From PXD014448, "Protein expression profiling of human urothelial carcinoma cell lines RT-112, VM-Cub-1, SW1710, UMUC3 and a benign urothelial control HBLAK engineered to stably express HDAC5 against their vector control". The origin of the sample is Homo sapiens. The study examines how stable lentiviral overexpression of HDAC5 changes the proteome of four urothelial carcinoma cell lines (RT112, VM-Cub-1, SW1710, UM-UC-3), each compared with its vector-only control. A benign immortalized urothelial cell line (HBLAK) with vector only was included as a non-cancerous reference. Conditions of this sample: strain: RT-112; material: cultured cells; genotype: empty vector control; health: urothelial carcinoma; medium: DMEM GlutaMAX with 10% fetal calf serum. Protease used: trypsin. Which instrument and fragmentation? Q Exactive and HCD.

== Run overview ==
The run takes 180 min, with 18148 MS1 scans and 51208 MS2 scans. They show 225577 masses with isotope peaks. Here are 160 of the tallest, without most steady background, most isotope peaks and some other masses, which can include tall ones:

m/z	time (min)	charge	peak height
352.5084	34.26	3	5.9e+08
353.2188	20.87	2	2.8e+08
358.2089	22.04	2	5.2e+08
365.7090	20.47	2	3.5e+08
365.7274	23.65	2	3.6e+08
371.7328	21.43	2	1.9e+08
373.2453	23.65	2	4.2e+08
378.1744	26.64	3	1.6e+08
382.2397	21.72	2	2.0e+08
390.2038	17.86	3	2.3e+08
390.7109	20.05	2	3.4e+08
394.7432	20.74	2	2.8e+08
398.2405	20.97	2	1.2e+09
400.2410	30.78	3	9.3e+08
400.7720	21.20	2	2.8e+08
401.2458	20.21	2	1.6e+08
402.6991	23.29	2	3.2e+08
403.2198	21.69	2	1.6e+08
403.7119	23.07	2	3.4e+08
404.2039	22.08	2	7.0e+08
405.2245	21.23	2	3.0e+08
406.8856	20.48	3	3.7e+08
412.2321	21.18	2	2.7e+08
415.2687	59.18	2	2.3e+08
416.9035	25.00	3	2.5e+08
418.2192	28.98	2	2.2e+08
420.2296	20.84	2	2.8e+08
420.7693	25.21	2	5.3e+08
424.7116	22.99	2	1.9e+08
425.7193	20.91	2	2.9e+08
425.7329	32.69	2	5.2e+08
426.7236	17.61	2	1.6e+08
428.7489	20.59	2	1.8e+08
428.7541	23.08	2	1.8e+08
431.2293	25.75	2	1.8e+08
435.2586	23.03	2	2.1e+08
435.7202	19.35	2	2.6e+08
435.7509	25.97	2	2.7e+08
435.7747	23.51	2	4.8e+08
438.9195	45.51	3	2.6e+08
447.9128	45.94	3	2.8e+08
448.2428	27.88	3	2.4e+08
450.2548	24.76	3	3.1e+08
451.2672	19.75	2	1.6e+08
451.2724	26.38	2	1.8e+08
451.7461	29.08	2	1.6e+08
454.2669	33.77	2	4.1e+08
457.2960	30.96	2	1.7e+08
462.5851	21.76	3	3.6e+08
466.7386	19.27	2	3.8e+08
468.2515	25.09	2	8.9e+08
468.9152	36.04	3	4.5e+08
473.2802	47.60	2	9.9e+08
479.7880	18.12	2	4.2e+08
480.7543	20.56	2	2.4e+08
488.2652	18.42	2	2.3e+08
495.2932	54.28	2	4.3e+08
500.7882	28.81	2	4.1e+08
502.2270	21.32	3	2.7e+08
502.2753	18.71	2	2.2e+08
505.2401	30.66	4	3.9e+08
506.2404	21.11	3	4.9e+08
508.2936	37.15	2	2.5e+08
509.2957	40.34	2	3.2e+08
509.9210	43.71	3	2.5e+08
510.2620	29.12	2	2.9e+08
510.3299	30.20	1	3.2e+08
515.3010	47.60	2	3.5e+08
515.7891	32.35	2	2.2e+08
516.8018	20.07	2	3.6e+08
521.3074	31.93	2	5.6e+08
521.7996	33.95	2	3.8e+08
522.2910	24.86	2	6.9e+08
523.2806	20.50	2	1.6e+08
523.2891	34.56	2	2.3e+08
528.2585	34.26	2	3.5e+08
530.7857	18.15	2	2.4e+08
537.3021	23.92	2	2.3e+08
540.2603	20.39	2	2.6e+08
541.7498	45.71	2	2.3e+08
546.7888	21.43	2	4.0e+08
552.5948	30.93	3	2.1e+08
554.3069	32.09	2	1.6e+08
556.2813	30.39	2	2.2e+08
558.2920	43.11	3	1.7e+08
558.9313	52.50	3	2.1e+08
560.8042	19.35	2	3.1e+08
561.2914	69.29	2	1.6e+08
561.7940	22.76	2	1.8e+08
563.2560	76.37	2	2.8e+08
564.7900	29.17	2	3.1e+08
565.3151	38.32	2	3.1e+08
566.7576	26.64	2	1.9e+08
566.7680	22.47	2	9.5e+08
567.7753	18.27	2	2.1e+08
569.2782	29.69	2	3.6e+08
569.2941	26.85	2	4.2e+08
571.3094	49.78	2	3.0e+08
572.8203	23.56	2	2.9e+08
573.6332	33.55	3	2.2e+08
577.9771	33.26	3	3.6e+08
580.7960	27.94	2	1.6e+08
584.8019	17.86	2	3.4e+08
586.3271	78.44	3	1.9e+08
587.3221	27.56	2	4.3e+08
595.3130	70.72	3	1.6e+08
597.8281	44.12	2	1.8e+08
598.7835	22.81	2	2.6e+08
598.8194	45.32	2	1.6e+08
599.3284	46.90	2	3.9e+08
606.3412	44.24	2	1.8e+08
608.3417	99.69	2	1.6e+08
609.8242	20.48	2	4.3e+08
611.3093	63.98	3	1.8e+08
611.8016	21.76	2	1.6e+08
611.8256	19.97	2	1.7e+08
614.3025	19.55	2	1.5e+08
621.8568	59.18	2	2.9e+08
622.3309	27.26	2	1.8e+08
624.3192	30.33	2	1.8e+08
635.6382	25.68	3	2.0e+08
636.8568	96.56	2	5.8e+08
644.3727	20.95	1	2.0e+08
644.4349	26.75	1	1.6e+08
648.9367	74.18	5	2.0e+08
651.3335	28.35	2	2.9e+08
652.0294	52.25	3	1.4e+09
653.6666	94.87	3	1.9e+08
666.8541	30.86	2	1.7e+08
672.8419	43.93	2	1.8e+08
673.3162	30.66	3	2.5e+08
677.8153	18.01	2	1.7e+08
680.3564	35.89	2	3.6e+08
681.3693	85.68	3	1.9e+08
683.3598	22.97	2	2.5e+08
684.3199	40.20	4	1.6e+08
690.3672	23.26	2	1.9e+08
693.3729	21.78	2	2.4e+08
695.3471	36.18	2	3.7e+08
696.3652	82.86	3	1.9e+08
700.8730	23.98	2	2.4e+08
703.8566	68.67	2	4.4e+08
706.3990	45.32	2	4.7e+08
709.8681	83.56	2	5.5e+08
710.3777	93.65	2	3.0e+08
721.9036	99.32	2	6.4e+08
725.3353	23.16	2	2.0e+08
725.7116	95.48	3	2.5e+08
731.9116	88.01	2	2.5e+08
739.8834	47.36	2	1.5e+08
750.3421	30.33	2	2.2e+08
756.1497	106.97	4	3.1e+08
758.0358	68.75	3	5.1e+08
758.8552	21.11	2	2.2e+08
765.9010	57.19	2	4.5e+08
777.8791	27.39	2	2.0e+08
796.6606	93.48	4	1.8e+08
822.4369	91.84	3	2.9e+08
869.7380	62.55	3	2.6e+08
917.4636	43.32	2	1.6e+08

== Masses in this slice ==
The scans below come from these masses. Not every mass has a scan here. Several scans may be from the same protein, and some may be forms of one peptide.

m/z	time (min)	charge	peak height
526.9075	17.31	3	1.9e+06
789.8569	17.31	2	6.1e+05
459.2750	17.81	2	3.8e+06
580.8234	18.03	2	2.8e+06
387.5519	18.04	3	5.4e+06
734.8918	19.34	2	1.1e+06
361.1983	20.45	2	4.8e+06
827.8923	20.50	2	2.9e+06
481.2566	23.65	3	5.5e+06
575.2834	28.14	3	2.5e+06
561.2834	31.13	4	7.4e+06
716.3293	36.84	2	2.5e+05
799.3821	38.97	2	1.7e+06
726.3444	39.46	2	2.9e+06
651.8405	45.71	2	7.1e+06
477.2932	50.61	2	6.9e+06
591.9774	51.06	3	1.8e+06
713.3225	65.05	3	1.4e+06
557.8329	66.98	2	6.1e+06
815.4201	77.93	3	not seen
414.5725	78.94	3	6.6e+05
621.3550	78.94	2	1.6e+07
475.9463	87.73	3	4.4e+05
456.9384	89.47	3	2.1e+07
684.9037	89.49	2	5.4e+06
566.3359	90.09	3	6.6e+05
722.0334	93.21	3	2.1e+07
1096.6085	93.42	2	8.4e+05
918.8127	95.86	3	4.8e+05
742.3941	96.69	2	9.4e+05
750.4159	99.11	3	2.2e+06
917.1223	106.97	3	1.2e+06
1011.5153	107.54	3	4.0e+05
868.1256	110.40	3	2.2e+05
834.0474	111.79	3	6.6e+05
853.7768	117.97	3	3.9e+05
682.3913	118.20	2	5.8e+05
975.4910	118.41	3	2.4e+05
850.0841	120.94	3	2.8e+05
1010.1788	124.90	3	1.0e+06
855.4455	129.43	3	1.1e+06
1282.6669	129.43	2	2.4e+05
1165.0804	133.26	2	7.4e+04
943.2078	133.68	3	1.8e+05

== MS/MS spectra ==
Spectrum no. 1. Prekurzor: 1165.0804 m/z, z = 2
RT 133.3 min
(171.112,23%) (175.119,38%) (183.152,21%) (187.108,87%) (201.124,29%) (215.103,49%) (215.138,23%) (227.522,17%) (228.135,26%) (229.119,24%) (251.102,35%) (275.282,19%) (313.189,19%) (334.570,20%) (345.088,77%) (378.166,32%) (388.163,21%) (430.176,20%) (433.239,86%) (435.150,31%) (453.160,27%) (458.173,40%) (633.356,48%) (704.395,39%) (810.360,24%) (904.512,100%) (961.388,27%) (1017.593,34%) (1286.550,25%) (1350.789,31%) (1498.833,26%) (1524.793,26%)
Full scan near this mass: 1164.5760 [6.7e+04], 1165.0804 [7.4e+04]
Putative peptide: DVYSSDYFSFVLSLASLNATK as its M+2 isotope [90%]
Protein: Ubiquitin carboxyl-terminal hydrolase 24 (USP24, Q9UPU5)
Marked peaks: 904.512 y9, 187.108 a2, 433.239 y4, 215.103 b2, 633.356 y6, 704.395 y7, 251.102 internal-YS, 1017.593 y10, 378.166 b3, 201.124 internal-LS, 453.160 internal-YSSD, 228.135 internal-LN

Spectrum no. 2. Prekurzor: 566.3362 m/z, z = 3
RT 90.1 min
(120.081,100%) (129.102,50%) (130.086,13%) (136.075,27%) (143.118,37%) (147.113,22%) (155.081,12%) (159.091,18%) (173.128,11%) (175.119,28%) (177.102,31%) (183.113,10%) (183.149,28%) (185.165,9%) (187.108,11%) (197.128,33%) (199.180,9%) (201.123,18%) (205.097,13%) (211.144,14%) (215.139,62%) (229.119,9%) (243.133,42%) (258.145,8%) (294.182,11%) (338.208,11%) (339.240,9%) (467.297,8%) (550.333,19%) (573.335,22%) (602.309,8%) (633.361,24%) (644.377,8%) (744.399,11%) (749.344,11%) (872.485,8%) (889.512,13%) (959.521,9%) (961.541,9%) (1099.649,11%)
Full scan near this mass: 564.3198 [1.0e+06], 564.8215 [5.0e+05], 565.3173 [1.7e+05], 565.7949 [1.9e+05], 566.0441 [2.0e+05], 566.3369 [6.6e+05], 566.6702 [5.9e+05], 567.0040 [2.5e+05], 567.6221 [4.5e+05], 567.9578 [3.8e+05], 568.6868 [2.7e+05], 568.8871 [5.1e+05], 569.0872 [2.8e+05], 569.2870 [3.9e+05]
Putative peptide: EIIELPLKQPELFK [90%]
Protein: ATPase family gene 2 protein homolog A (AFG2A, Q8NB90)
Marked peaks: 120.081 immonium F, 215.139 a2, 129.102 y1-H2O, 243.133 b2, 183.149 internal-LP-CO, 633.361 y5, 147.113 y1, 550.333 y9++, 211.144 internal-LP, 130.086 y1-NH3, 889.512 y7, 294.182 y2, 338.208 b3-H2O, 1099.649 y9, 744.399 y6-NH3, 339.240 internal-PLK, 872.485 y7-NH3, 467.297 internal-PLKQ

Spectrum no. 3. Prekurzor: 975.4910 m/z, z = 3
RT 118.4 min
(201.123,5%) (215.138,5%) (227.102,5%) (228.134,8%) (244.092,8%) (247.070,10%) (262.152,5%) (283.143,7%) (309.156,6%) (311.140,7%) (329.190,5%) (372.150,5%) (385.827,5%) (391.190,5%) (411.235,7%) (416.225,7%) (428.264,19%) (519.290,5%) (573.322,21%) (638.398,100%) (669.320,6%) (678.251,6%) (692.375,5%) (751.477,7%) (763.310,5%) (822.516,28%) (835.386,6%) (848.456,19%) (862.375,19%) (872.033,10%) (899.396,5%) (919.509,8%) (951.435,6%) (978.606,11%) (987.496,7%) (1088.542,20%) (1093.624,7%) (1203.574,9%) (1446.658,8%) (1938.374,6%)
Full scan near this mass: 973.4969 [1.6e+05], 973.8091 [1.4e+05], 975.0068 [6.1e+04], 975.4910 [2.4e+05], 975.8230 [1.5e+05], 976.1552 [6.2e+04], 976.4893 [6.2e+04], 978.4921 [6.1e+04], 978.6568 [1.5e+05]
Putative peptide: M[Oxidation]TE[Dehydrated]FGNLALIDQDAGQEDGVAIPLPGVR [20%]; M[Oxidation]T[Dehydrated]EFGNLALIDQDAGQEDGVAIPLPGVR [20%]
Protein: Periodic tryptophan protein 2 homolog (PWP2, Q15269), if the peptide is right
Marked peaks (top candidate): 638.398 y6, 822.516 y8, 1088.542 b10, 428.264 y4, 862.375 b8, 978.606 y10, 1203.574 b11, 244.092 internal-DQ, 1446.658 b13, 228.134 internal-NL, 1093.624 y11, 751.477 y7, 411.235 y4-NH3, 678.251 b6, 372.150 internal-QDAG

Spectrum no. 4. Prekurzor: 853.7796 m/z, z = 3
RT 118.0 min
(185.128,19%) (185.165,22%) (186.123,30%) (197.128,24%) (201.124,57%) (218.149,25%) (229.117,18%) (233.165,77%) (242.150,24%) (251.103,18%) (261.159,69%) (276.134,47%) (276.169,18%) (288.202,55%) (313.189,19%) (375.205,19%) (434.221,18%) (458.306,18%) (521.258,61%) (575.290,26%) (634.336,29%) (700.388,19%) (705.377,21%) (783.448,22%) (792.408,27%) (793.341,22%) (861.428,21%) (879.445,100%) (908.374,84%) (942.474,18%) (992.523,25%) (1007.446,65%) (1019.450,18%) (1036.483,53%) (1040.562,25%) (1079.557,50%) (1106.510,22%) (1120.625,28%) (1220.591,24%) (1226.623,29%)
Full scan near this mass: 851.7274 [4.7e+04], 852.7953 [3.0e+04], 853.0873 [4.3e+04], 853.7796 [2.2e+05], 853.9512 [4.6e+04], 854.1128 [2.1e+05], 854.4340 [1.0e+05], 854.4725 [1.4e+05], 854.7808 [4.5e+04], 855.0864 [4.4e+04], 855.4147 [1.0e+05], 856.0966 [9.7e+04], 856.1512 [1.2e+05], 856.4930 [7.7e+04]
Putative peptide: FLAAGNNYGQIAIFSLSSALSSEAK [99%]
Protein: THO complex subunit 6 (THOC6, Q86W42)
Marked peaks: 879.445 y9, 233.165 a2, 261.159 b2, 521.258 y5, 201.124 y2-NH3, 1036.483 b10, 1079.557 y11, 1226.623 y12, 634.336 y6, 792.408 y8, 992.523 y10, 218.149 y2, 1220.591 b12, 242.150 internal-QI, 861.428 y9-H2O, 705.377 y7, 313.189 internal-QIA, 185.128 internal-LA, 434.221 y4, 1019.450 b10-NH3

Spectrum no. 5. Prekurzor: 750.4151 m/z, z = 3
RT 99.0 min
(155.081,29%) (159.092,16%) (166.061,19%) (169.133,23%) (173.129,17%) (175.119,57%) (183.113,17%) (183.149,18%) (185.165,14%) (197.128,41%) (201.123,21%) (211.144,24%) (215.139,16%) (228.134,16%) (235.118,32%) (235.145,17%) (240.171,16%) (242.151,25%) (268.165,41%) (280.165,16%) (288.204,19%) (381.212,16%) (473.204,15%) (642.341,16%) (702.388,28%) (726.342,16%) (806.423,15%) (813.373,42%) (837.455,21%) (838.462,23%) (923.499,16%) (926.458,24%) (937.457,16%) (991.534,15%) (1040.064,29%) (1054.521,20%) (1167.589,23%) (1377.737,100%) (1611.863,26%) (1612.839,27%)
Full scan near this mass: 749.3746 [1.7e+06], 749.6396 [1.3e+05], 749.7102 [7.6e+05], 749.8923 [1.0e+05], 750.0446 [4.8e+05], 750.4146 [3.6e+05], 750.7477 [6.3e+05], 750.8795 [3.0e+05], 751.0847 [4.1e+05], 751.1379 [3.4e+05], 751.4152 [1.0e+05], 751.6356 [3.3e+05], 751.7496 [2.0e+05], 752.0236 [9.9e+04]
Putative peptide: [Carbamidomethyl]-IPGLLSPHPLLQLSYTATDR [50%]
Protein: Fatty acid synthase (FASN, P49327), if the peptide is right
Marked peaks: 1377.737 y12, 175.119 y1, 813.373 y7, 268.165 b2, 235.118 internal-PH, 155.081 internal-PG, 1040.064 y19++, 242.151 internal-LQ, 926.458 y8, 211.144 internal-PL, 201.123 internal-LS, 1054.521 y9, 183.149 internal-PL-CO, 173.129 internal-LS-CO, 183.113 internal-LS-H2O, 726.342 y6, 240.171 a2, 806.423 y14++, 991.534 y18++

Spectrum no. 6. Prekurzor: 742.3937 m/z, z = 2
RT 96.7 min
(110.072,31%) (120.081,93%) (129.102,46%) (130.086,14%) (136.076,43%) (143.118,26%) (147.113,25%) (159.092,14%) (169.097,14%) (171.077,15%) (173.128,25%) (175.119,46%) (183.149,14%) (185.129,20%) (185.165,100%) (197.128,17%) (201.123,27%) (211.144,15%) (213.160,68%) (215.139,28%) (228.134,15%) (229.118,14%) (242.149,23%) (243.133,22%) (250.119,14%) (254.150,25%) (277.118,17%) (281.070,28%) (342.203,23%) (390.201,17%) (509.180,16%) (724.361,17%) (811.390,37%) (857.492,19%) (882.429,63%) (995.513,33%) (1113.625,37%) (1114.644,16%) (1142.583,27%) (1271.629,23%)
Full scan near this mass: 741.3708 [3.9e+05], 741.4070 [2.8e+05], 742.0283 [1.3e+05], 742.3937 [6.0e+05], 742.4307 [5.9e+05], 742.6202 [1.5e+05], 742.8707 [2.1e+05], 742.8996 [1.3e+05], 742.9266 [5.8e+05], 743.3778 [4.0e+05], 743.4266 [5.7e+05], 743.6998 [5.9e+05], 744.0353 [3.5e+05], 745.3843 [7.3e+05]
Putative peptide: VLEFLASSFEVSR [99%]
Protein: Periodic tryptophan protein 2 homolog (PWP2, Q15269)
Marked peaks: 185.165 a2, 120.081 immonium F, 213.160 b2, 882.429 y8, 175.119 y1, 811.390 y7, 995.513 y9, 215.139 internal-LE-CO, 1142.583 y10, 201.123 internal-EV-CO, 1271.629 y11, 342.203 b3, 243.133 internal-LE, 185.129 internal-LA, 724.361 y6, 390.201 internal-LEF, 277.118 internal-EF, 229.118 internal-EV

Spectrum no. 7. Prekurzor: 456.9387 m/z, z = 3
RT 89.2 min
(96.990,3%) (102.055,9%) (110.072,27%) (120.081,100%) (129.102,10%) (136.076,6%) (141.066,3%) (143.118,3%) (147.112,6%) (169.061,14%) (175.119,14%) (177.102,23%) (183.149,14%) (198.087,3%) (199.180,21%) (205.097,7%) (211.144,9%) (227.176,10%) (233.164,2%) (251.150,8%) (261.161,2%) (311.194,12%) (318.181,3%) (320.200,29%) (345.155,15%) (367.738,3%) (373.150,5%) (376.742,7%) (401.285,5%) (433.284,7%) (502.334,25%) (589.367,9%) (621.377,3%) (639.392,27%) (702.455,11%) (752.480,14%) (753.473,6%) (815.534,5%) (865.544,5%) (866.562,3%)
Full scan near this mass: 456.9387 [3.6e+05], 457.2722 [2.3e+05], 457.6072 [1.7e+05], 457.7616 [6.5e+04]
Putative peptide: EGGFLLLHTLLR [99%]
Protein: Fatty acid synthase (FASN, P49327)
Marked peaks: 120.081 immonium F, 320.200 y5++, 110.072 immonium H, 639.392 y5, 502.334 y4, 177.102 internal-GF-CO, 199.180 internal-LL-CO, 169.061 b2-H2O, 175.119 y1, 752.480 y6, 311.194 y5-H2O++, 227.176 internal-LL, 102.055 a1, 251.150 internal-LH, 433.284 y7++, 376.742 y6++, 205.097 internal-GF, 373.150 b4-H2O, 401.285 y3, 367.738 y6-H2O++, 318.181 internal-GFL, 621.377 y5-H2O, 233.164 internal-FL-CO, 261.161 internal-FL

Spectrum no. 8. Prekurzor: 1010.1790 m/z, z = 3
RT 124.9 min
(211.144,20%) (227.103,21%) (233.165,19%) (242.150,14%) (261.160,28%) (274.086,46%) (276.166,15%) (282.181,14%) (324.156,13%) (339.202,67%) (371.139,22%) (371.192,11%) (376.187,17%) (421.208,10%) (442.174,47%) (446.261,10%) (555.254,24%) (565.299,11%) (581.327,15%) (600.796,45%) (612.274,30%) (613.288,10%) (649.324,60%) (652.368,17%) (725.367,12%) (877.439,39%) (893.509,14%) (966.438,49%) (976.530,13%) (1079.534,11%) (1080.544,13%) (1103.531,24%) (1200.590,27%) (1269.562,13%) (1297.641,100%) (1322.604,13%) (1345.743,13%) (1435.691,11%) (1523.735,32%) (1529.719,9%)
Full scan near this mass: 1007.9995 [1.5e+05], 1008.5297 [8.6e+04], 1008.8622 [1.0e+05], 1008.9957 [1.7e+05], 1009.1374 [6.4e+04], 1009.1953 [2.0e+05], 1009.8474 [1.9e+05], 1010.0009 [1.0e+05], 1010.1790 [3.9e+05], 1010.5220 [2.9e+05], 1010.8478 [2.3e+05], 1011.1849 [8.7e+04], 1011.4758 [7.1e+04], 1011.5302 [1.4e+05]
Putative peptide: none found

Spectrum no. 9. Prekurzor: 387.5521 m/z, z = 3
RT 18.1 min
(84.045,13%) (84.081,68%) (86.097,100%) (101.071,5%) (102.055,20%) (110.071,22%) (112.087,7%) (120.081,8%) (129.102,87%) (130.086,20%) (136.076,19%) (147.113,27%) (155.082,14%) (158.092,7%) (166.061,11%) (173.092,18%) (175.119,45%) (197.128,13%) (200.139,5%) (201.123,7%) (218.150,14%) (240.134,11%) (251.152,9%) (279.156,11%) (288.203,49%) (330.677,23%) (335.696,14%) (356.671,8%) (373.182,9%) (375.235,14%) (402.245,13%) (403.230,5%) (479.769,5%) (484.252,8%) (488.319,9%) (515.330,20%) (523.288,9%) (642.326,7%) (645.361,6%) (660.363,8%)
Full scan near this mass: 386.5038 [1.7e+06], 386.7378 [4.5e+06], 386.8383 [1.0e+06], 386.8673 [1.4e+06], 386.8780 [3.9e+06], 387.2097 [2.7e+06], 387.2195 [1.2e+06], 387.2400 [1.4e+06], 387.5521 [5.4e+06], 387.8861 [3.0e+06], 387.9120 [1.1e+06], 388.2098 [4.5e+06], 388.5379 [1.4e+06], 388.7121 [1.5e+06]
Putative peptide: RTDKGDLSLR [99%]
Protein: Tumor-associated calcium signal transducer 2 (TACSTD2, P09758)
Marked peaks: 86.097 immonium L/I, 84.081 immonium K-NH3, 288.203 y2, 175.119 y1, 375.235 y3, 373.182 b3, 488.319 y4, 660.363 y6, 484.252 b4-NH3, 112.087 immonium R-NH3, 158.092 y1-NH3

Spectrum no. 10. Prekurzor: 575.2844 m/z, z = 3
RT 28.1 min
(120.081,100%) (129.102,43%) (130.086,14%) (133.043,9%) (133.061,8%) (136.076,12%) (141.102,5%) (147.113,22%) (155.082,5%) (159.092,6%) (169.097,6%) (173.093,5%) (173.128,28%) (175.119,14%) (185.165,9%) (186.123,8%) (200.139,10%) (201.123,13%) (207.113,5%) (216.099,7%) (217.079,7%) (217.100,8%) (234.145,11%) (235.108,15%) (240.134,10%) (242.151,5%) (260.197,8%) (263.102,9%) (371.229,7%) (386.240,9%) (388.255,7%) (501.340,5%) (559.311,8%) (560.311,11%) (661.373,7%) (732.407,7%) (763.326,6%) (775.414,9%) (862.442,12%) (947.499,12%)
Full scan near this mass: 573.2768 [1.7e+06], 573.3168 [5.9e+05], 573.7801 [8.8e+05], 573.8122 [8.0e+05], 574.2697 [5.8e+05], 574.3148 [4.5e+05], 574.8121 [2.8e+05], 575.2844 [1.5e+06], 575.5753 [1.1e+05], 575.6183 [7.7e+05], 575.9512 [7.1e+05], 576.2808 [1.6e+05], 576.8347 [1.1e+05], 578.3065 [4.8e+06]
Putative peptide: FDEKENVSNC[Carbamidomethyl]IQLK [99%]
Protein: Malignant T-cell-amplified sequence 1 (MCTS1, Q9ULC4)
Marked peaks: 120.081 immonium F, 129.102 y1-H2O, 147.113 y1, 235.108 a2, 130.086 y1-NH3, 862.442 y7, 133.043 immonium C(cam), 263.102 b2, 775.414 y6, 260.197 y2, 388.255 y3, 371.229 y3-NH3, 661.373 y5, 763.326 b6, 242.151 internal-IQ, 501.340 y4

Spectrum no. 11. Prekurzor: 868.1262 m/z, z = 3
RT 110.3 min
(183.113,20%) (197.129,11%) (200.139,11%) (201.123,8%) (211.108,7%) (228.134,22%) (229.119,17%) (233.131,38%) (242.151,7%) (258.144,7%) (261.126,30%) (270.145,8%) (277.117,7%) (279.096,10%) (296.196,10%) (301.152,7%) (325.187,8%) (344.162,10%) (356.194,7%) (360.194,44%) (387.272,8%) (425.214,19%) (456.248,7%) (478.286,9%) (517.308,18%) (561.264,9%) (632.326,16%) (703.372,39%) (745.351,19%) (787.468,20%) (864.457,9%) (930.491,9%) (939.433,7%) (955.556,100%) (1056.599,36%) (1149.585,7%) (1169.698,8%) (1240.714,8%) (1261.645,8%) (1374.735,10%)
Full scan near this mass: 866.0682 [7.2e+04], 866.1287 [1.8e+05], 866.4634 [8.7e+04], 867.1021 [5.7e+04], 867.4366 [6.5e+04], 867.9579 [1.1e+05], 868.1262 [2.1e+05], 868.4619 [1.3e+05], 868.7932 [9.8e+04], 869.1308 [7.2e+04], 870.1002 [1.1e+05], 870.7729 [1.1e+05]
Putative peptide: LNSAVEC[Carbamidomethyl]VPYTQALTPATALDLVR [90%]
Protein: Adenylyltransferase and sulfurtransferase MOCS3 (MOCS3, O95396)
Marked peaks: 955.556 y9, 360.194 internal-VPY, 1056.599 y10, 228.134 b2, 787.468 y7, 200.139 a2, 561.264 internal-PYTQA, 478.286 y9++, 1169.698 y11, 1240.714 y12, 270.145 internal-TPA, 387.272 y3, 258.144 internal-SAV, 301.152 internal-TQA, 211.108 b2-NH3

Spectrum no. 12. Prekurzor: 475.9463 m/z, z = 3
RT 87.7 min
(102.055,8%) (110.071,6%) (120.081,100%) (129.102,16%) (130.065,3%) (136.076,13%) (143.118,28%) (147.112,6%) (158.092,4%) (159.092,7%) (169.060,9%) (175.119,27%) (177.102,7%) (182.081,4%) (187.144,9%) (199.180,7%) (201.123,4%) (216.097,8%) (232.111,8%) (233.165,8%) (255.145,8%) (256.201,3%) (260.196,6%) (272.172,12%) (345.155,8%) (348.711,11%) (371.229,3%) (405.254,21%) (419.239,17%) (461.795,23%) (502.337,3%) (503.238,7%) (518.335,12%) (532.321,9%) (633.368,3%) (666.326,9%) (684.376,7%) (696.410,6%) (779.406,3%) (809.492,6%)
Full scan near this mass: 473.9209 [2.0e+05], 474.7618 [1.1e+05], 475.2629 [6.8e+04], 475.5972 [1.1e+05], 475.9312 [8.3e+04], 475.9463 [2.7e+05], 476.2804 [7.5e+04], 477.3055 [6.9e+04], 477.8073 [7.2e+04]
Compared with scan 7, the neutral mass is about 57.02 Da heavier. Shared peaks include that scan's y1 and y4. Shifted by that mass, divided by the ion's charge: scan 7's y5 to 696.410, y5++ to 348.711, y6 to 809.492, y6++ to 405.254, y7++ to 461.795.
Putative peptide: EGGFLLLH[Carbamidomethyl]TLLR [90%]
Protein: Fatty acid synthase (FASN, P49327)
Marked peaks: 120.081 immonium F, 175.119 y1, 461.795 y7++, 405.254 y6++, 518.335 y8++, 348.711 y5++, 169.060 b2-H2O, 216.097 a3, 102.055 a1, 110.071 immonium H, 696.410 y5, 809.492 y6, 158.092 y1-NH3, 502.337 y4

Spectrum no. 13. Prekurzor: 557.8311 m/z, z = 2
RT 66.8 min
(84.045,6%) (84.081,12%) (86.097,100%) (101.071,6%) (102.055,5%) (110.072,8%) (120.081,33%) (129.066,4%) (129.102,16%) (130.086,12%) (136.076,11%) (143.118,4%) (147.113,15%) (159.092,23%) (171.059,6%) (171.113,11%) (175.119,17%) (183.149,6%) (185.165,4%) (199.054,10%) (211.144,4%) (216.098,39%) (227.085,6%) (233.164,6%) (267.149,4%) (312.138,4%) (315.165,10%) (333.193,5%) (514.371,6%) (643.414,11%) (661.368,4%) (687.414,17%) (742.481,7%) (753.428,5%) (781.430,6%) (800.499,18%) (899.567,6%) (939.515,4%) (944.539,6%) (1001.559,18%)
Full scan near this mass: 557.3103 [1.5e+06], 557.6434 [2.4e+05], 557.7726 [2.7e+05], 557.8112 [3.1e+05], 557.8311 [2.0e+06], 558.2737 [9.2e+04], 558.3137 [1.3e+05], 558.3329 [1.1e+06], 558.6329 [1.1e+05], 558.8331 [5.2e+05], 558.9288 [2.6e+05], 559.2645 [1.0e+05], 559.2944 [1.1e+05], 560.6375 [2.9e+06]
Putative peptide: IGSDVELLLR [90%]
Protein: Complex III assembly factor LYRM7 (LYRM7, Q5U5X0)
Marked peaks: 86.097 immonium L/I, 1001.559 y9, 175.119 y1, 643.414 y5, 171.113 b2, 742.481 y6, 514.371 y4, 84.045 immonium E-H2O, 944.539 y8, 102.055 immonium E, 143.118 a2

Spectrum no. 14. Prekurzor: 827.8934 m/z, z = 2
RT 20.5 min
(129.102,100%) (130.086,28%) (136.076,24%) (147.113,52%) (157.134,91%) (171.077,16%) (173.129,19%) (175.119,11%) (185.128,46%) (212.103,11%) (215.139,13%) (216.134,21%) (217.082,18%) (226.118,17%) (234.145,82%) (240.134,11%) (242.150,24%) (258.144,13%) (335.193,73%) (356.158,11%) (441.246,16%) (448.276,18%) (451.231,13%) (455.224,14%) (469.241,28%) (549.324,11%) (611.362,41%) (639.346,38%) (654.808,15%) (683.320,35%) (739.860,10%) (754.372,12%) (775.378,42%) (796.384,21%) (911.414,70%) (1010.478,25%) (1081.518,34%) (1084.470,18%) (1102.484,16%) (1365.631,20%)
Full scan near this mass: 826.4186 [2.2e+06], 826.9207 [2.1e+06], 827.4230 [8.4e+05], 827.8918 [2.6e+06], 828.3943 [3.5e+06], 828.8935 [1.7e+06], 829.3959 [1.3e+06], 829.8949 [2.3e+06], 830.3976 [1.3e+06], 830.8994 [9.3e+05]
Putative peptide: ALGSGM[Carbamidomethyl]AVDC[Carbamidomethyl]STLTSK [60%]
Protein: Tumor-associated calcium signal transducer 2 (TACSTD2, P09758), if the peptide is right
Marked peaks: 129.102 y1-H2O, 157.134 a2, 234.145 y2, 335.193 y3, 911.414 y8, 147.113 y1, 185.128 b2, 1081.518 y10, 130.086 y1-NH3, 1010.478 y9, 242.150 b3, 796.384 y7, 216.134 y2-H2O, 448.276 y4, 215.139 internal-TL, 258.144 internal-LGS, 549.324 y5, 240.134 internal-LGS-H2O

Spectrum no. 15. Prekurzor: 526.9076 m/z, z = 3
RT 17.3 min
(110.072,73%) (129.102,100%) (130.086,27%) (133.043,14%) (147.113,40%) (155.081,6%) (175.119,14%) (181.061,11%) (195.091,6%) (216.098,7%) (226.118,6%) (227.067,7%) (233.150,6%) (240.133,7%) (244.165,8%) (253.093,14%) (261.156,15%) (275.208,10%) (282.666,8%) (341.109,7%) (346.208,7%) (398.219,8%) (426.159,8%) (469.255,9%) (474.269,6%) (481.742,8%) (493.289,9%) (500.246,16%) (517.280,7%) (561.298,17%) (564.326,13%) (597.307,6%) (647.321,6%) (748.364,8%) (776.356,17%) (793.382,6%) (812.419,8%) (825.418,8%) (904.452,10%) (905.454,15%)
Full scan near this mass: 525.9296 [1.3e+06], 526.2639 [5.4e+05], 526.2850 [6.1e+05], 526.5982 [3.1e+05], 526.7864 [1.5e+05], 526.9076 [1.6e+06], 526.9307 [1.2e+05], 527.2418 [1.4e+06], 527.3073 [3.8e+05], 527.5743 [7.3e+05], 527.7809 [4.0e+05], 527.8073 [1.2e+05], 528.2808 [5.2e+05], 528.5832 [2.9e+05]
Putative peptide: QDNC[Carbamidomethyl]VHDLQAHNK [99%]
Protein: F-box-like/WD repeat-containing protein TBL1XR1 (TBL1XR1, Q9BZK7)
Marked peaks: 129.102 y1-H2O, 110.072 immonium H, 147.113 y1, 130.086 y1-NH3, 261.156 y2, 133.043 immonium C(cam), 469.255 y4, 481.742 y8++, 398.219 y3, 426.159 b7-H2O++, 825.418 y7, 216.098 a2, 341.109 b3-NH3, 227.067 b2-NH3, 597.307 y5

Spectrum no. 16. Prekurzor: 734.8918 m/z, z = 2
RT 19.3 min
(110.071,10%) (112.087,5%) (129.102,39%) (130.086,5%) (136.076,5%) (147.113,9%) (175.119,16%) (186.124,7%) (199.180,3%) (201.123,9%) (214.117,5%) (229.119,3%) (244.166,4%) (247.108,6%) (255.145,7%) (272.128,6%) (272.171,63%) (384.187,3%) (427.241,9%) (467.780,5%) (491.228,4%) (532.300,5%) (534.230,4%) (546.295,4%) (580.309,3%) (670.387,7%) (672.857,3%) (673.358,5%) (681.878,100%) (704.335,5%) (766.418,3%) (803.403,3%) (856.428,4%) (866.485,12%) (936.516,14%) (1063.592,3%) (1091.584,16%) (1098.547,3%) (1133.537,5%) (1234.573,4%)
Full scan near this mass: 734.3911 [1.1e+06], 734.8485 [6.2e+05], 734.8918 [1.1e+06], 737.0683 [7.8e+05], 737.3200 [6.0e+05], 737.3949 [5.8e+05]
Putative peptide: KEIEIGVPNAQDR [65%]
Protein: ATPase family gene 2 protein homolog A (AFG2A, Q8NB90), if the peptide is right
Marked peaks: 175.119 y1, 866.485 b8, 670.387 b6, 112.087 immonium R-NH3, 856.428 y8, 1098.547 y10

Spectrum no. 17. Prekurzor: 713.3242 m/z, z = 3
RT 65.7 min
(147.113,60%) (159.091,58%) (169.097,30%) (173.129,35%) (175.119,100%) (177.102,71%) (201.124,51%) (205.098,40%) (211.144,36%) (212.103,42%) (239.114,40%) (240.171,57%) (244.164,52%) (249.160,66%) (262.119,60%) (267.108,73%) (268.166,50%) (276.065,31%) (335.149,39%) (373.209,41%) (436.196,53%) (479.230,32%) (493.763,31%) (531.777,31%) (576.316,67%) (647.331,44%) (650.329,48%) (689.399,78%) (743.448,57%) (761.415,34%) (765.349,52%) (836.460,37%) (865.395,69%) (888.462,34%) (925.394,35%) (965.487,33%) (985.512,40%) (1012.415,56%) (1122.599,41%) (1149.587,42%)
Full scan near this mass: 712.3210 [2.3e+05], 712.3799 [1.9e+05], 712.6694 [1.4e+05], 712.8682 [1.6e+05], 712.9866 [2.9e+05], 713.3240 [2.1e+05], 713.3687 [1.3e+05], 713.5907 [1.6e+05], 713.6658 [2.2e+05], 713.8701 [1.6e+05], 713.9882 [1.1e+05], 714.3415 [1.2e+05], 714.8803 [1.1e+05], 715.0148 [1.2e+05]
Putative peptide: no confident match

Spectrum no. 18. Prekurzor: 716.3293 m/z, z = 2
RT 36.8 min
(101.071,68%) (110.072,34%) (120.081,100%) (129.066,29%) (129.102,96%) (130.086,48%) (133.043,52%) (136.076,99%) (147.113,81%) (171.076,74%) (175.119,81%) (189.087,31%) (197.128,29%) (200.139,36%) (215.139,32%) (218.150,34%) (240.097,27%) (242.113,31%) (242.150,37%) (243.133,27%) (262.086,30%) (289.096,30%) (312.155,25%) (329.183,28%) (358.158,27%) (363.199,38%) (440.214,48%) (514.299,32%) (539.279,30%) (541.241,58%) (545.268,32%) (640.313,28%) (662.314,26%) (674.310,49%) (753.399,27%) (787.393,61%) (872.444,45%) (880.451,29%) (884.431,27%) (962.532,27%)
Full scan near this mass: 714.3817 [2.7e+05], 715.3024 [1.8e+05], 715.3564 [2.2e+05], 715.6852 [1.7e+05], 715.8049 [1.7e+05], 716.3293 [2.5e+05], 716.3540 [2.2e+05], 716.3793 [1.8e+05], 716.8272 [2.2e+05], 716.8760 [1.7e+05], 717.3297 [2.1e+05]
Putative peptide: STAC[Carbamidomethyl]QMLVC[Carbamidomethyl]YAK [99%]
Protein: Importin-5 (IPO5, O00410)
Marked peaks: 136.076 immonium Y, 129.102 y1-H2O, 147.113 y1, 171.076 b2-H2O, 101.071 immonium Q, 541.241 y4, 133.043 immonium C(cam), 130.086 y1-NH3, 363.199 y3-H2O, 200.139 y2-H2O, 218.150 y2, 189.087 b2, 242.113 b3-H2O, 640.313 y5, 884.431 y7, 753.399 y6

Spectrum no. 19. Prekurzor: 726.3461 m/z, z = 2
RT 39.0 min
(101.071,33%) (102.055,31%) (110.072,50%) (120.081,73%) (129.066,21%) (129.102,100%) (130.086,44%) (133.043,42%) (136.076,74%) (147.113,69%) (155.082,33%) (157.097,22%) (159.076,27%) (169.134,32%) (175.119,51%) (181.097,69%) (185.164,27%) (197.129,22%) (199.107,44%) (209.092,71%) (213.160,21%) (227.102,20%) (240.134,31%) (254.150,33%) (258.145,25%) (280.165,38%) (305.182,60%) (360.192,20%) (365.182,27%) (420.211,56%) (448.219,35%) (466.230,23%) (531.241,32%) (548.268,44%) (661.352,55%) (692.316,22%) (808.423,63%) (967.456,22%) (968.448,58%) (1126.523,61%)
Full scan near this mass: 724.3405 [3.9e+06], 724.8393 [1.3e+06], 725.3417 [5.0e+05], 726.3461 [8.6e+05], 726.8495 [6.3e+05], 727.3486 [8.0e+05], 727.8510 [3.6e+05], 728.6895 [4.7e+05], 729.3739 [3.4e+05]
Putative peptide: EPVGTC[Carbamidomethyl]FLQDGTK [99%]
Protein: Integrin alpha-V (ITGAV, P06756)
Marked peaks: 129.102 y1-H2O, 120.081 immonium F, 209.092 b2-H2O, 147.113 y1, 808.423 y7, 1126.523 y10, 305.182 y3, 968.448 y8, 420.211 y4, 661.352 y6, 548.268 y5, 130.086 y1-NH3, 199.107 a2, 133.043 immonium C(cam), 101.071 immonium Q, 254.150 internal-PVG, 531.241 y5-NH3, 169.134 internal-PV-CO, 102.055 a1, 240.134 internal-VGT-H2O, 159.076 internal-GT, 365.182 b4-H2O, 258.145 internal-VGT, 466.230 b5-H2O, 197.129 internal-PV, 157.097 internal-VG, 227.102 b2

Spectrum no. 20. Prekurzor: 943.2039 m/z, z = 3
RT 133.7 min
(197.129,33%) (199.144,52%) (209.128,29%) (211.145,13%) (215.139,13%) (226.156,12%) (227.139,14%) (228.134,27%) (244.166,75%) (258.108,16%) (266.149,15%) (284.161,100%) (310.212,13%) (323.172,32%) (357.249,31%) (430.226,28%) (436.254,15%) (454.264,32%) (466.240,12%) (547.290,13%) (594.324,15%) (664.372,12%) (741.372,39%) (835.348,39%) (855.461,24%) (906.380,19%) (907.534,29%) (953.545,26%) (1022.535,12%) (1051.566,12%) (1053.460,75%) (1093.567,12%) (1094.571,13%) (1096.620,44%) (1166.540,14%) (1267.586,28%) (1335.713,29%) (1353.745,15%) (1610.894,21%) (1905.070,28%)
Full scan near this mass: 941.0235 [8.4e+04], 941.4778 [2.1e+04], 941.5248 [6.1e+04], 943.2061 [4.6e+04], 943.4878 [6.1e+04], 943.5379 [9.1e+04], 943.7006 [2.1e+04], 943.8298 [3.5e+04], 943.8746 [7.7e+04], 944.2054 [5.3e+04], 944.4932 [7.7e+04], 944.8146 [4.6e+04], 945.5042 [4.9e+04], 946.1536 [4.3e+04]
Putative peptide: [Acetyl]-ALGLGVEQLPVVFEDVVLHQATILPK [35%]
Protein: Fatty acid synthase (FASN, P49327), if the peptide is right
Marked peaks: 284.161 b3, 244.166 y2, 199.144 a2, 454.264 b5, 357.249 y3, 209.128 b2-H2O, 907.534 y8, 1905.070 y17, 228.134 internal-GLG, 266.149 b3-H2O, 436.254 b5-H2O, 227.139 b2, 310.212 internal-LPV, 226.156 y2-H2O, 664.372 b7-H2O

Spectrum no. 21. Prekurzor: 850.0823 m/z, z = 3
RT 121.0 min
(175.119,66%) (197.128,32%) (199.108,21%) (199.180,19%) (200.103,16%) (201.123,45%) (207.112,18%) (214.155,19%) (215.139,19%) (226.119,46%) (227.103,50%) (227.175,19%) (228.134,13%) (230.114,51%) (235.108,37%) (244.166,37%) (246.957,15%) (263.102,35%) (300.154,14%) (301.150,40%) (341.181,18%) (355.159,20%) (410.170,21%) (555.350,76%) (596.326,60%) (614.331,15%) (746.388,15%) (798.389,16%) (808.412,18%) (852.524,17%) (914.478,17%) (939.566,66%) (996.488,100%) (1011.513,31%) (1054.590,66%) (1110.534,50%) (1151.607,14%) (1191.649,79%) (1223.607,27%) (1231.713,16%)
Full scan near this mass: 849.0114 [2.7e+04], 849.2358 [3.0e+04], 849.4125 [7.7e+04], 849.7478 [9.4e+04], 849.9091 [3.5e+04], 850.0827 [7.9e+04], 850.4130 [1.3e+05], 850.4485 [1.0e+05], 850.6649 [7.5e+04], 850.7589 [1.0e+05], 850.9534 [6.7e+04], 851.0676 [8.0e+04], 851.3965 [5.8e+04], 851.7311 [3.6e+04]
Putative peptide: TQAVEYFGEWILNPTNYAFQR as its M+1 isotope [90%]
Protein: MAP kinase-activating death domain protein (MADD, Q8WXG6)
Marked peaks: 996.488 y8, 175.119 y1, 230.114 b2, 1110.534 y9, 301.150 b3, 1223.607 y10, 798.389 y6, 300.154 internal-AVE

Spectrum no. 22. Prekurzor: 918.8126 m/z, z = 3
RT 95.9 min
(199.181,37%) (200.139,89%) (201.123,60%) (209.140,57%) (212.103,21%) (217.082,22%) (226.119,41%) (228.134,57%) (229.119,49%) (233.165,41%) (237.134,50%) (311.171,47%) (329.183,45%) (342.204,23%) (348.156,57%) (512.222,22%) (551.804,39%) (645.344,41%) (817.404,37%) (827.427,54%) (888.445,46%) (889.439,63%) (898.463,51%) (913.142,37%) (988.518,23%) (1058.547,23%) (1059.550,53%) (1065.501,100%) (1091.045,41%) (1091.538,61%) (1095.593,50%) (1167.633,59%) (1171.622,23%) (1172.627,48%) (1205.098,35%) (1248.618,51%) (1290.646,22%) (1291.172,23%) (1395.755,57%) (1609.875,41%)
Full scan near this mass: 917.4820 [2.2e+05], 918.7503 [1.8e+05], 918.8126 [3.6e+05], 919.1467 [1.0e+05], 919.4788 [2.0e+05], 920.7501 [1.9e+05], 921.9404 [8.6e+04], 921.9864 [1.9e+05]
Putative peptide: [Acetyl]-ASREEVLALQAEVAQREEELNSLK [60%]; LSQLPPSSSHMGGPPAGVGLPWAQRAR [5%]
Protein: Adenylyltransferase and sulfurtransferase MOCS3 (MOCS3, O95396), if the peptide is right
Marked peaks (top candidate): 1091.538 b19++ M+1, 827.427 b7, 898.463 b8, 1091.045 b19++, 913.142 p-NH3+++

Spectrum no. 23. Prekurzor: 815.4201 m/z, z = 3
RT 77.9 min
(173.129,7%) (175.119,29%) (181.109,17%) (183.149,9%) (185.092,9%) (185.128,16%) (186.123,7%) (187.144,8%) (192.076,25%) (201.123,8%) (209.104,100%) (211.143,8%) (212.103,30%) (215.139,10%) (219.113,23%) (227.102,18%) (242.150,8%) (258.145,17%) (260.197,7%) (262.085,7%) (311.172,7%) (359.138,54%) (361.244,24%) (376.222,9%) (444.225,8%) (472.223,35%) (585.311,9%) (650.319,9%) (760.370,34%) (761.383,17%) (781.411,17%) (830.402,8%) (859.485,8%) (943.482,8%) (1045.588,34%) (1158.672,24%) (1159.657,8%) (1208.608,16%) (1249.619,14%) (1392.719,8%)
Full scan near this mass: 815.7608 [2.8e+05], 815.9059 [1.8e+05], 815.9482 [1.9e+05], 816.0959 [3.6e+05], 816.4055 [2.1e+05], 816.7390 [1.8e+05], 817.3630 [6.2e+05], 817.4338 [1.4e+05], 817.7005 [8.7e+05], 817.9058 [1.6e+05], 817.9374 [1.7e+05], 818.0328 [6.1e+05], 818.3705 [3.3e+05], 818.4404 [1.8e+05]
Putative peptide: AHTDSLNTLVALHQLYQYTQK [90%]
Protein: Plexin-B2 (PLXNB2, O15031)
Marked peaks: 209.104 b2, 258.145 y2-NH3, 181.109 a2, 1208.608 y9, 650.319 y5-NH3, 376.222 y3, 1392.719 y11, 943.482 y7, 830.402 y6

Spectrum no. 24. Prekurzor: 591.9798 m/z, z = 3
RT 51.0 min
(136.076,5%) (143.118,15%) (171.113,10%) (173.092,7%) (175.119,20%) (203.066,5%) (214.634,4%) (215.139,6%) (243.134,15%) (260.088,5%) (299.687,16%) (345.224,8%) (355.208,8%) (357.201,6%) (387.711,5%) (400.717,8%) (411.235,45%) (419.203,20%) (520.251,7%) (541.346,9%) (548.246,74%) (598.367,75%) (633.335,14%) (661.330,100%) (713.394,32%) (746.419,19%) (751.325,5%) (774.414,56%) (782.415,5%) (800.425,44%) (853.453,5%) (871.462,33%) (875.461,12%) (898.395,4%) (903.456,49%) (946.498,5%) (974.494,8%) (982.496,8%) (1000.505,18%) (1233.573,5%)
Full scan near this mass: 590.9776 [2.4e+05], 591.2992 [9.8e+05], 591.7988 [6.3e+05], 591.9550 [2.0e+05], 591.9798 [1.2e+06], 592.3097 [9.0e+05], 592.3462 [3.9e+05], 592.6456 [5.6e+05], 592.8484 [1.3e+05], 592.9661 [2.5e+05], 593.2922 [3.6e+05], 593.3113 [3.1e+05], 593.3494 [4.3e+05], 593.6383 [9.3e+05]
Putative peptide: QDKILAC[Carbamidomethyl]APLYHWR as its M+3 isotope [60%]
Protein: Integrin alpha-V (ITGAV, P06756), if the peptide is right
Marked peaks: 661.330 y4, 598.367 b5, 774.414 y5, 871.462 y6, 175.119 y1, 299.687 b5++, 136.076 immonium Y, 387.711 y5++

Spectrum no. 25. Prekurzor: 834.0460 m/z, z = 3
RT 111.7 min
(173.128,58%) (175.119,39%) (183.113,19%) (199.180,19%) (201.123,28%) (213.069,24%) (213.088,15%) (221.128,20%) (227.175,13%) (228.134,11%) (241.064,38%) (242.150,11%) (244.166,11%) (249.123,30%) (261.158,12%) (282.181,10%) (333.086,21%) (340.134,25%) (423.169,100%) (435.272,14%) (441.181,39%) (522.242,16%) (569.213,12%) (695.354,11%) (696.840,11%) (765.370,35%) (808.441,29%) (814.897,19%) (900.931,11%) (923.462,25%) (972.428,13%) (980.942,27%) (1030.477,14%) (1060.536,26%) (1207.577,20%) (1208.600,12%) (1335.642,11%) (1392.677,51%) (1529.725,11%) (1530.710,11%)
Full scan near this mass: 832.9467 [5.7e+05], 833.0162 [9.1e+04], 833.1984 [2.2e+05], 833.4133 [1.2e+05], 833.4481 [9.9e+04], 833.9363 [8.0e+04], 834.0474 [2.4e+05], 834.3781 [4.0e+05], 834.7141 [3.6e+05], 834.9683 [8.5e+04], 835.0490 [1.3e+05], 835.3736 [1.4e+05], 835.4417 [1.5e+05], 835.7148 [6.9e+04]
Putative peptide: C[Pyro-carbamidomethyl]PVTVC[Carbamidomethyl]GDVHGQFHDLMELFR [75%]
Protein: Serine/threonine-protein phosphatase 2A catalytic subunit alpha isoform (PPP2CA, P67775) (or a close relative), if the peptide is right
Marked peaks: 423.169 b4-H2O, 173.128 internal-VT-CO, 1392.677 y11, 175.119 y1, 441.181 b4, 241.064 b2, 765.370 y12++, 808.441 y6, 201.123 internal-VT, 980.942 y16++, 1060.536 y8, 923.462 y7, 340.134 b3, 213.069 a2, 333.086 internal-C[Carbamidomethyl]GD, 1207.577 y9, 814.897 y13++, 183.113 internal-VT-H2O, 522.242 b5-H2O, 1030.477 y17++, 435.272 y3, 972.428 y16-NH3++, 261.158 internal-LF, 900.931 y15++, 696.840 y11++, 695.354 y5, 1335.642 y10, 1529.725 y12

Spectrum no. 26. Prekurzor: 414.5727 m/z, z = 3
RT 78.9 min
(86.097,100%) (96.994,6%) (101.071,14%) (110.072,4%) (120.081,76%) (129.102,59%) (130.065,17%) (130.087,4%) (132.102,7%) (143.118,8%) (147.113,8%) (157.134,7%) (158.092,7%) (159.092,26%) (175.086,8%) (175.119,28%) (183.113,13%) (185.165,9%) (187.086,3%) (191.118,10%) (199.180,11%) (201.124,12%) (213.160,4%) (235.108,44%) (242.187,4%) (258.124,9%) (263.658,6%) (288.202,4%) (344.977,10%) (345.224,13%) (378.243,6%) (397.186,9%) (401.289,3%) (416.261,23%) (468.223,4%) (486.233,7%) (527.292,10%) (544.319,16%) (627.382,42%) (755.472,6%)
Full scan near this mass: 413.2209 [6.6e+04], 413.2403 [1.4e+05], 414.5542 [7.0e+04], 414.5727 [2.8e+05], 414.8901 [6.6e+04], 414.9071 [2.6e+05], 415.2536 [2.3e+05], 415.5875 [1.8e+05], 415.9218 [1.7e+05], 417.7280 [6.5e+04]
Putative peptide: EVWALVQAGIR [99%]
Protein: Fatty acid synthase (FASN, P49327)
Marked peaks: 86.097 immonium L/I, 175.119 y1, 159.092 immonium W, 416.261 y4, 544.319 y5, 101.071 immonium Q, 345.224 y3, 201.124 a2, 527.292 y5-NH3, 397.186 b3-H2O, 158.092 y1-NH3, 486.233 b4, 288.202 y2, 468.223 b4-H2O

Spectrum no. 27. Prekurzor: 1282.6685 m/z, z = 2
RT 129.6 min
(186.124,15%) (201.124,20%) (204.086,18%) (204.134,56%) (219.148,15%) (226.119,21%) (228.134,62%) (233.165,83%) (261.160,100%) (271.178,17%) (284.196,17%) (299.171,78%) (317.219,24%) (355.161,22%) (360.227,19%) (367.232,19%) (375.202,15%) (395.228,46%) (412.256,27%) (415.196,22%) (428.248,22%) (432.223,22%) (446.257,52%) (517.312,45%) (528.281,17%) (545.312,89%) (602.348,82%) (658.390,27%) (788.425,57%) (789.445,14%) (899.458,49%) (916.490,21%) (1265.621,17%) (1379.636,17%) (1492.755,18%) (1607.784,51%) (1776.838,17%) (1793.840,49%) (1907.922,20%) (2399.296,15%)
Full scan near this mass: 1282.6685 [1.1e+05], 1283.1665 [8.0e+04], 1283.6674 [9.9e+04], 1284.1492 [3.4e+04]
Putative peptide: IFVQGIIWDINSFDQWGVELGK [99%]
Protein: Glucose-6-phosphate isomerase (GPI, P06744)
Marked peaks: 261.160 b2, 545.312 b5, 233.165 a2, 602.348 y6, 299.171 internal-QGI, 228.134 internal-VQ, 788.425 y7, 204.134 y2, 446.257 y4, 1607.784 y14, 1793.840 y15, 899.458 y8-NH3, 517.312 a5, 658.390 b6, 412.256 internal-QGII, 317.219 y3, 428.248 y4-H2O, 432.223 internal-FVQG, 415.196 internal-IWD, 916.490 y8, 360.227 b3, 1492.755 y13, 528.281 b5-NH3, 1776.838 y15-NH3, 1379.636 y12, 1265.621 y11, 284.196 internal-GII, 186.124 y2-H2O, 375.202 internal-FVQ

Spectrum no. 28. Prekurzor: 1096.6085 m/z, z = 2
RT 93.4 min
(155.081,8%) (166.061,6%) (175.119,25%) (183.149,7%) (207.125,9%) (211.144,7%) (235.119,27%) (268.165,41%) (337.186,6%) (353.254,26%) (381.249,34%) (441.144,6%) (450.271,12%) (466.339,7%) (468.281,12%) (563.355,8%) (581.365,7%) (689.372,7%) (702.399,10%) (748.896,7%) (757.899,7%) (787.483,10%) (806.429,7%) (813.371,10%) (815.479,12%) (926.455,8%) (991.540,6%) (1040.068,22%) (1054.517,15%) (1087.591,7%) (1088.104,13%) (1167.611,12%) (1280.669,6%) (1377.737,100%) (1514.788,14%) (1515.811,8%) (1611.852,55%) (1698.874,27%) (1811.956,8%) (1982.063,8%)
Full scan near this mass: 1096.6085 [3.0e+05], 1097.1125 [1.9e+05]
Putative peptide: IPGLLSPHPLLQLSYTATDR [99%]
Protein: Fatty acid synthase (FASN, P49327)
Marked peaks: 1377.737 y12, 1611.852 y14, 268.165 b3, 381.249 b4, 1698.874 y15, 235.119 internal-PH, 353.254 a4, 175.119 y1, 1040.068 y19++, 1054.517 y9, 1514.788 y13, 1088.104 p-NH3++, 468.281 internal-PGLLS, 1167.611 y10, 815.479 b8, 813.371 y7, 787.483 a8, 207.125 internal-PH-CO, 1982.063 y18, 926.455 y8, 1811.956 y16, 155.081 internal-PG, 563.355 b6-H2O, 757.899 y13++, 1087.591 p-H2O++, 211.144 b2, 748.896 y13-H2O++, 806.429 y14++, 183.149 a2, 689.372 y12++, 581.365 b6, 991.540 y18++, 1280.669 y11

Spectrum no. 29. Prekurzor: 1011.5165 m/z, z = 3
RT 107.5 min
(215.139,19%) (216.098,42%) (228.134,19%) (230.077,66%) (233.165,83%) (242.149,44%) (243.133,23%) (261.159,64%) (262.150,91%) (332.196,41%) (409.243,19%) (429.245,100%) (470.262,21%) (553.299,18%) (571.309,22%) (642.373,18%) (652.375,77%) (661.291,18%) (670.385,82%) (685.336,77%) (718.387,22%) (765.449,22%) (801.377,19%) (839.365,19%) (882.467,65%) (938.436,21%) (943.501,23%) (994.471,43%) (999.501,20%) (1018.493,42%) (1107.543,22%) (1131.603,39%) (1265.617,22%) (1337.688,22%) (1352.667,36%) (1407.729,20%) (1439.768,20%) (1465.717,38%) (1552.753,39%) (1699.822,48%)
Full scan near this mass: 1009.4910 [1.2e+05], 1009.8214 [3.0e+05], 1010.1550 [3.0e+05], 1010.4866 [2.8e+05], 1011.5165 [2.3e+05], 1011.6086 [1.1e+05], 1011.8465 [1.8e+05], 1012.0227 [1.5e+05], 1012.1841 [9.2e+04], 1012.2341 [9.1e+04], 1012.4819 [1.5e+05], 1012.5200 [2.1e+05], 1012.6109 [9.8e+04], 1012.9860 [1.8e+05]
Relative to scan 4, this peptide measures about 473.21 Da heavier. Shared peaks include scan 4's b2. Shifted by that mass: that scan's y5 to 994.471 (y9 here), y6 to 1107.543 (y10 here), y8 to 1265.617 (y12 here), y9 to 1352.667 (y13 here), y10 to 1465.717 (y14 here).
Putative peptide: FLAAGNNYGQIAIFSLSSALSSEAKEESK [90%]
Protein: THO complex subunit 6 (THOC6, Q86W42)
Marked peaks: 233.165 a2, 261.159 b2, 1699.822 y16, 994.471 y9, 1018.493 b10-H2O, 332.196 b3, 1552.753 y15, 1465.717 y14, 1352.667 y13, 1265.617 y12, 1107.543 y10

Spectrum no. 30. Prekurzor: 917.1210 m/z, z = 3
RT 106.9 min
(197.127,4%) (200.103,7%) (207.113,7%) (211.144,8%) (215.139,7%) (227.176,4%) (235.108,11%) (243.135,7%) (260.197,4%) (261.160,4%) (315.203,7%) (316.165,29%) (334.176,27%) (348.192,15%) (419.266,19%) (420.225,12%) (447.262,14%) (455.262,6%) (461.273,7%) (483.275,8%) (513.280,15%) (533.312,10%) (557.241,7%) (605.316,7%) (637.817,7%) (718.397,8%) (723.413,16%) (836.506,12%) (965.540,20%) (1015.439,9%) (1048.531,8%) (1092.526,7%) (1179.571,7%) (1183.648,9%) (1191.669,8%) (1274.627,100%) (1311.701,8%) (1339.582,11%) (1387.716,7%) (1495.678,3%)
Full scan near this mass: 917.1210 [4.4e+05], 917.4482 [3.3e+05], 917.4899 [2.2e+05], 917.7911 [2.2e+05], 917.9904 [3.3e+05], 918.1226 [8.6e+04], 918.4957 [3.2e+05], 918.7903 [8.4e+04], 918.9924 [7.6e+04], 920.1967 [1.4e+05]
Putative peptide: RIQDPLIEFAQVC[Carbamidomethyl]SSDEDILC[Carbamidomethyl]LK [99%]
Protein: Transcription elongation factor SPT6 (SUPT6H, Q7KZ85)
Marked peaks: 965.540 b8, 723.413 b6, 513.280 b4, 420.225 y3, 836.506 b7, 1339.582 y11, 533.312 y4, 1183.648 b10, 483.275 b8++, 1311.701 b11, 1179.571 y10, 1092.526 y9, 260.197 y2

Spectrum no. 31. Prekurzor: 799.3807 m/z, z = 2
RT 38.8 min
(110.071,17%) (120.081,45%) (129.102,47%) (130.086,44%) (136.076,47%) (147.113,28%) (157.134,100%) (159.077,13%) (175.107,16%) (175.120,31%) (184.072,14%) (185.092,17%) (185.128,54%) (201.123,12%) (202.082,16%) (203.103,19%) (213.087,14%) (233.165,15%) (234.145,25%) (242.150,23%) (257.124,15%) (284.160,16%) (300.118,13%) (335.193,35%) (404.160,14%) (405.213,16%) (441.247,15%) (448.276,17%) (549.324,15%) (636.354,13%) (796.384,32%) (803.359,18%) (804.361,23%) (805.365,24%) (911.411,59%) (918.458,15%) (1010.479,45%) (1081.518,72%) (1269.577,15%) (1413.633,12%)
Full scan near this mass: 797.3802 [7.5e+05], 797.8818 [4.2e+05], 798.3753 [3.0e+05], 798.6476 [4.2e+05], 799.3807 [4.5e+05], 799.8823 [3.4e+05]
Putative peptide: ALGSGMAVDC[Carbamidomethyl]STLTSK [99%]
Protein: Tumor-associated calcium signal transducer 2 (TACSTD2, P09758)
Marked peaks: 157.134 a2, 1081.518 y10, 911.411 y8, 185.128 b2, 129.102 y1-H2O, 1010.479 y9, 130.086 y1-NH3, 335.193 y3, 796.384 y7, 147.113 y1, 234.145 y2, 242.150 b3, 448.276 y4, 202.082 internal-GSG, 549.324 y5, 1269.577 y12, 184.072 internal-GSG-H2O, 636.354 y6, 1413.633 y14

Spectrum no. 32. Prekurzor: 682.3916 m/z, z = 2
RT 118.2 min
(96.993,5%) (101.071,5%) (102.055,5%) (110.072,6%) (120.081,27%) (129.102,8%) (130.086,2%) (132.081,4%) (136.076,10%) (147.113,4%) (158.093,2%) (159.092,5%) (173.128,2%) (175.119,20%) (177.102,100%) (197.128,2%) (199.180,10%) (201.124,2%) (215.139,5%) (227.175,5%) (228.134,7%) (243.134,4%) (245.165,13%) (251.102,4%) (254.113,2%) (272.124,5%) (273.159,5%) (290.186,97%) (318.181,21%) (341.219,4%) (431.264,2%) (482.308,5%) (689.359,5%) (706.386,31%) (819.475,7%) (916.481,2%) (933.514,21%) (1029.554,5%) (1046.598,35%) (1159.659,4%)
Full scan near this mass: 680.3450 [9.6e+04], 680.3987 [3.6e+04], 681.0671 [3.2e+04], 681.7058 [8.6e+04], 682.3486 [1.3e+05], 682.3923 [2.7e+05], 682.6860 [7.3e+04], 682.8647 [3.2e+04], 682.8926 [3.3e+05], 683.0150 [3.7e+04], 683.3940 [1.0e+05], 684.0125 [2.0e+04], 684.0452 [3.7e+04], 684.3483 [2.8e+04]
Putative peptide: [Carbamidomethyl]-FILNLPTFSVR [70%]
Protein: Proteasome subunit beta type-2 (PSMB2, P49721), if the peptide is right
Marked peaks: 177.102 a1, 290.186 a2, 1046.598 y9, 706.386 y6, 120.081 immonium F, 933.514 y8, 318.181 b2, 175.119 y1, 199.180 internal-IL-CO, 819.475 y7, 228.134 internal-LN, 689.359 y6-NH3, 227.175 internal-IL, 341.219 internal-ILN, 431.264 b3, 158.093 y1-NH3, 916.481 y8-NH3

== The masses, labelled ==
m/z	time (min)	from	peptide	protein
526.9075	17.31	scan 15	QDNC[Carbamidomethyl]VHDLQAHNK	TBL1XR1
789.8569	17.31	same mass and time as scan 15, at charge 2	QDNC[Carbamidomethyl]VHDLQAHNK	TBL1XR1
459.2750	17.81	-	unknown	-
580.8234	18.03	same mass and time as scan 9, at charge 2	RTDKGDLSLR	TACSTD2
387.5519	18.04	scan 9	RTDKGDLSLR	TACSTD2
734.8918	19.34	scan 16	KEIEIGVPNAQDR (uncertain)	AFG2A, if the peptide is right
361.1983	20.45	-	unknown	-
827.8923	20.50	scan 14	ALGSGM[Carbamidomethyl]AVDC[Carbamidomethyl]STLTSK (uncertain)	TACSTD2, if the peptide is right
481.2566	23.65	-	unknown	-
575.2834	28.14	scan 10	FDEKENVSNC[Carbamidomethyl]IQLK	MCTS1
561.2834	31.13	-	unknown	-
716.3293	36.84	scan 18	STAC[Carbamidomethyl]QMLVC[Carbamidomethyl]YAK	IPO5
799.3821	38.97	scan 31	ALGSGMAVDC[Carbamidomethyl]STLTSK	TACSTD2
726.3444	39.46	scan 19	EPVGTC[Carbamidomethyl]FLQDGTK	ITGAV
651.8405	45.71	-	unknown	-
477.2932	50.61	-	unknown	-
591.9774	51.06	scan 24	QDKILAC[Carbamidomethyl]APLYHWR as its M+3 isotope (uncertain)	ITGAV, if the peptide is right
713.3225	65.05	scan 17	unknown	-
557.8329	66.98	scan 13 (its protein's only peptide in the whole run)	IGSDVELLLR	LYRM7 (rests on one peptide)
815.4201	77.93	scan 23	AHTDSLNTLVALHQLYQYTQK	PLXNB2
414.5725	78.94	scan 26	EVWALVQAGIR	FASN
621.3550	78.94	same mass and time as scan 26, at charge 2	EVWALVQAGIR	FASN
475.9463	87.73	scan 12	EGGFLLLH[Carbamidomethyl]TLLR	FASN
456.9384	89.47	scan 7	EGGFLLLHTLLR	FASN
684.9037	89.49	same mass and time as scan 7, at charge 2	EGGFLLLHTLLR	FASN
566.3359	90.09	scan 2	EIIELPLKQPELFK	AFG2A
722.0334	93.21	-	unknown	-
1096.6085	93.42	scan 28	IPGLLSPHPLLQLSYTATDR	FASN
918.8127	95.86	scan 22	[Acetyl]-ASREEVLALQAEVAQREEELNSLK (uncertain)	MOCS3, if the peptide is right
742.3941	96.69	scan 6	VLEFLASSFEVSR	PWP2
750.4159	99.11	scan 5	[Carbamidomethyl]-IPGLLSPHPLLQLSYTATDR (uncertain)	FASN, if the peptide is right
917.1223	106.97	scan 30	RIQDPLIEFAQVC[Carbamidomethyl]SSDEDILC[Carbamidomethyl]LK	SUPT6H
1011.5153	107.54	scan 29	FLAAGNNYGQIAIFSLSSALSSEAKEESK	THOC6
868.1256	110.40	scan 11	LNSAVEC[Carbamidomethyl]VPYTQALTPATALDLVR	MOCS3
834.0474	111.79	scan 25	C[Pyro-carbamidomethyl]PVTVC[Carbamidomethyl]GDVHGQFHDLMELFR (uncertain)	PPP2CA (or a close relative), if the peptide is right
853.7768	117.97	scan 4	FLAAGNNYGQIAIFSLSSALSSEAK	THOC6
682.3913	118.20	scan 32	[Carbamidomethyl]-FILNLPTFSVR (uncertain)	PSMB2, if the peptide is right
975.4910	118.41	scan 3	M[Oxidation]TE[Dehydrated]FGNLALIDQDAGQEDGVAIPLPGVR (only a guess)	PWP2, if the peptide is right
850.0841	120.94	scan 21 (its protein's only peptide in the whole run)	TQAVEYFGEWILNPTNYAFQR as its M+1 isotope	MADD (rests on one peptide)
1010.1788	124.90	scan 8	unknown	-
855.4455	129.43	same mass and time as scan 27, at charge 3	IFVQGIIWDINSFDQWGVELGK	GPI
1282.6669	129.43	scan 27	IFVQGIIWDINSFDQWGVELGK	GPI
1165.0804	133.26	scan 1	DVYSSDYFSFVLSLASLNATK as its M+2 isotope	USP24
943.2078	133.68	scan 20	[Acetyl]-ALGLGVEQLPVVFEDVVLHQATILPK (only a guess)	FASN, if the peptide is right

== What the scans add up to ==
- Scans 4 and 29: 2 peptides of THO complex subunit 6 (THOC6, Q86W42). These scans cover residues 38-66 of its 341 residues.
- Scans 7, 12, 26 and 28: 3 peptides of Fatty acid synthase (FASN, P49327). These scans cover residues 1256-1275, 1338-1349 and 1809-1819 of its 2511 residues. Scans 5 and 20 may belong here too.
- Scans 9 and 31: 2 peptides of Tumor-associated calcium signal transducer 2 (TACSTD2, P09758). These scans cover residues 57-72 and 135-144 of its 323 residues. Scan 14 may belong here too.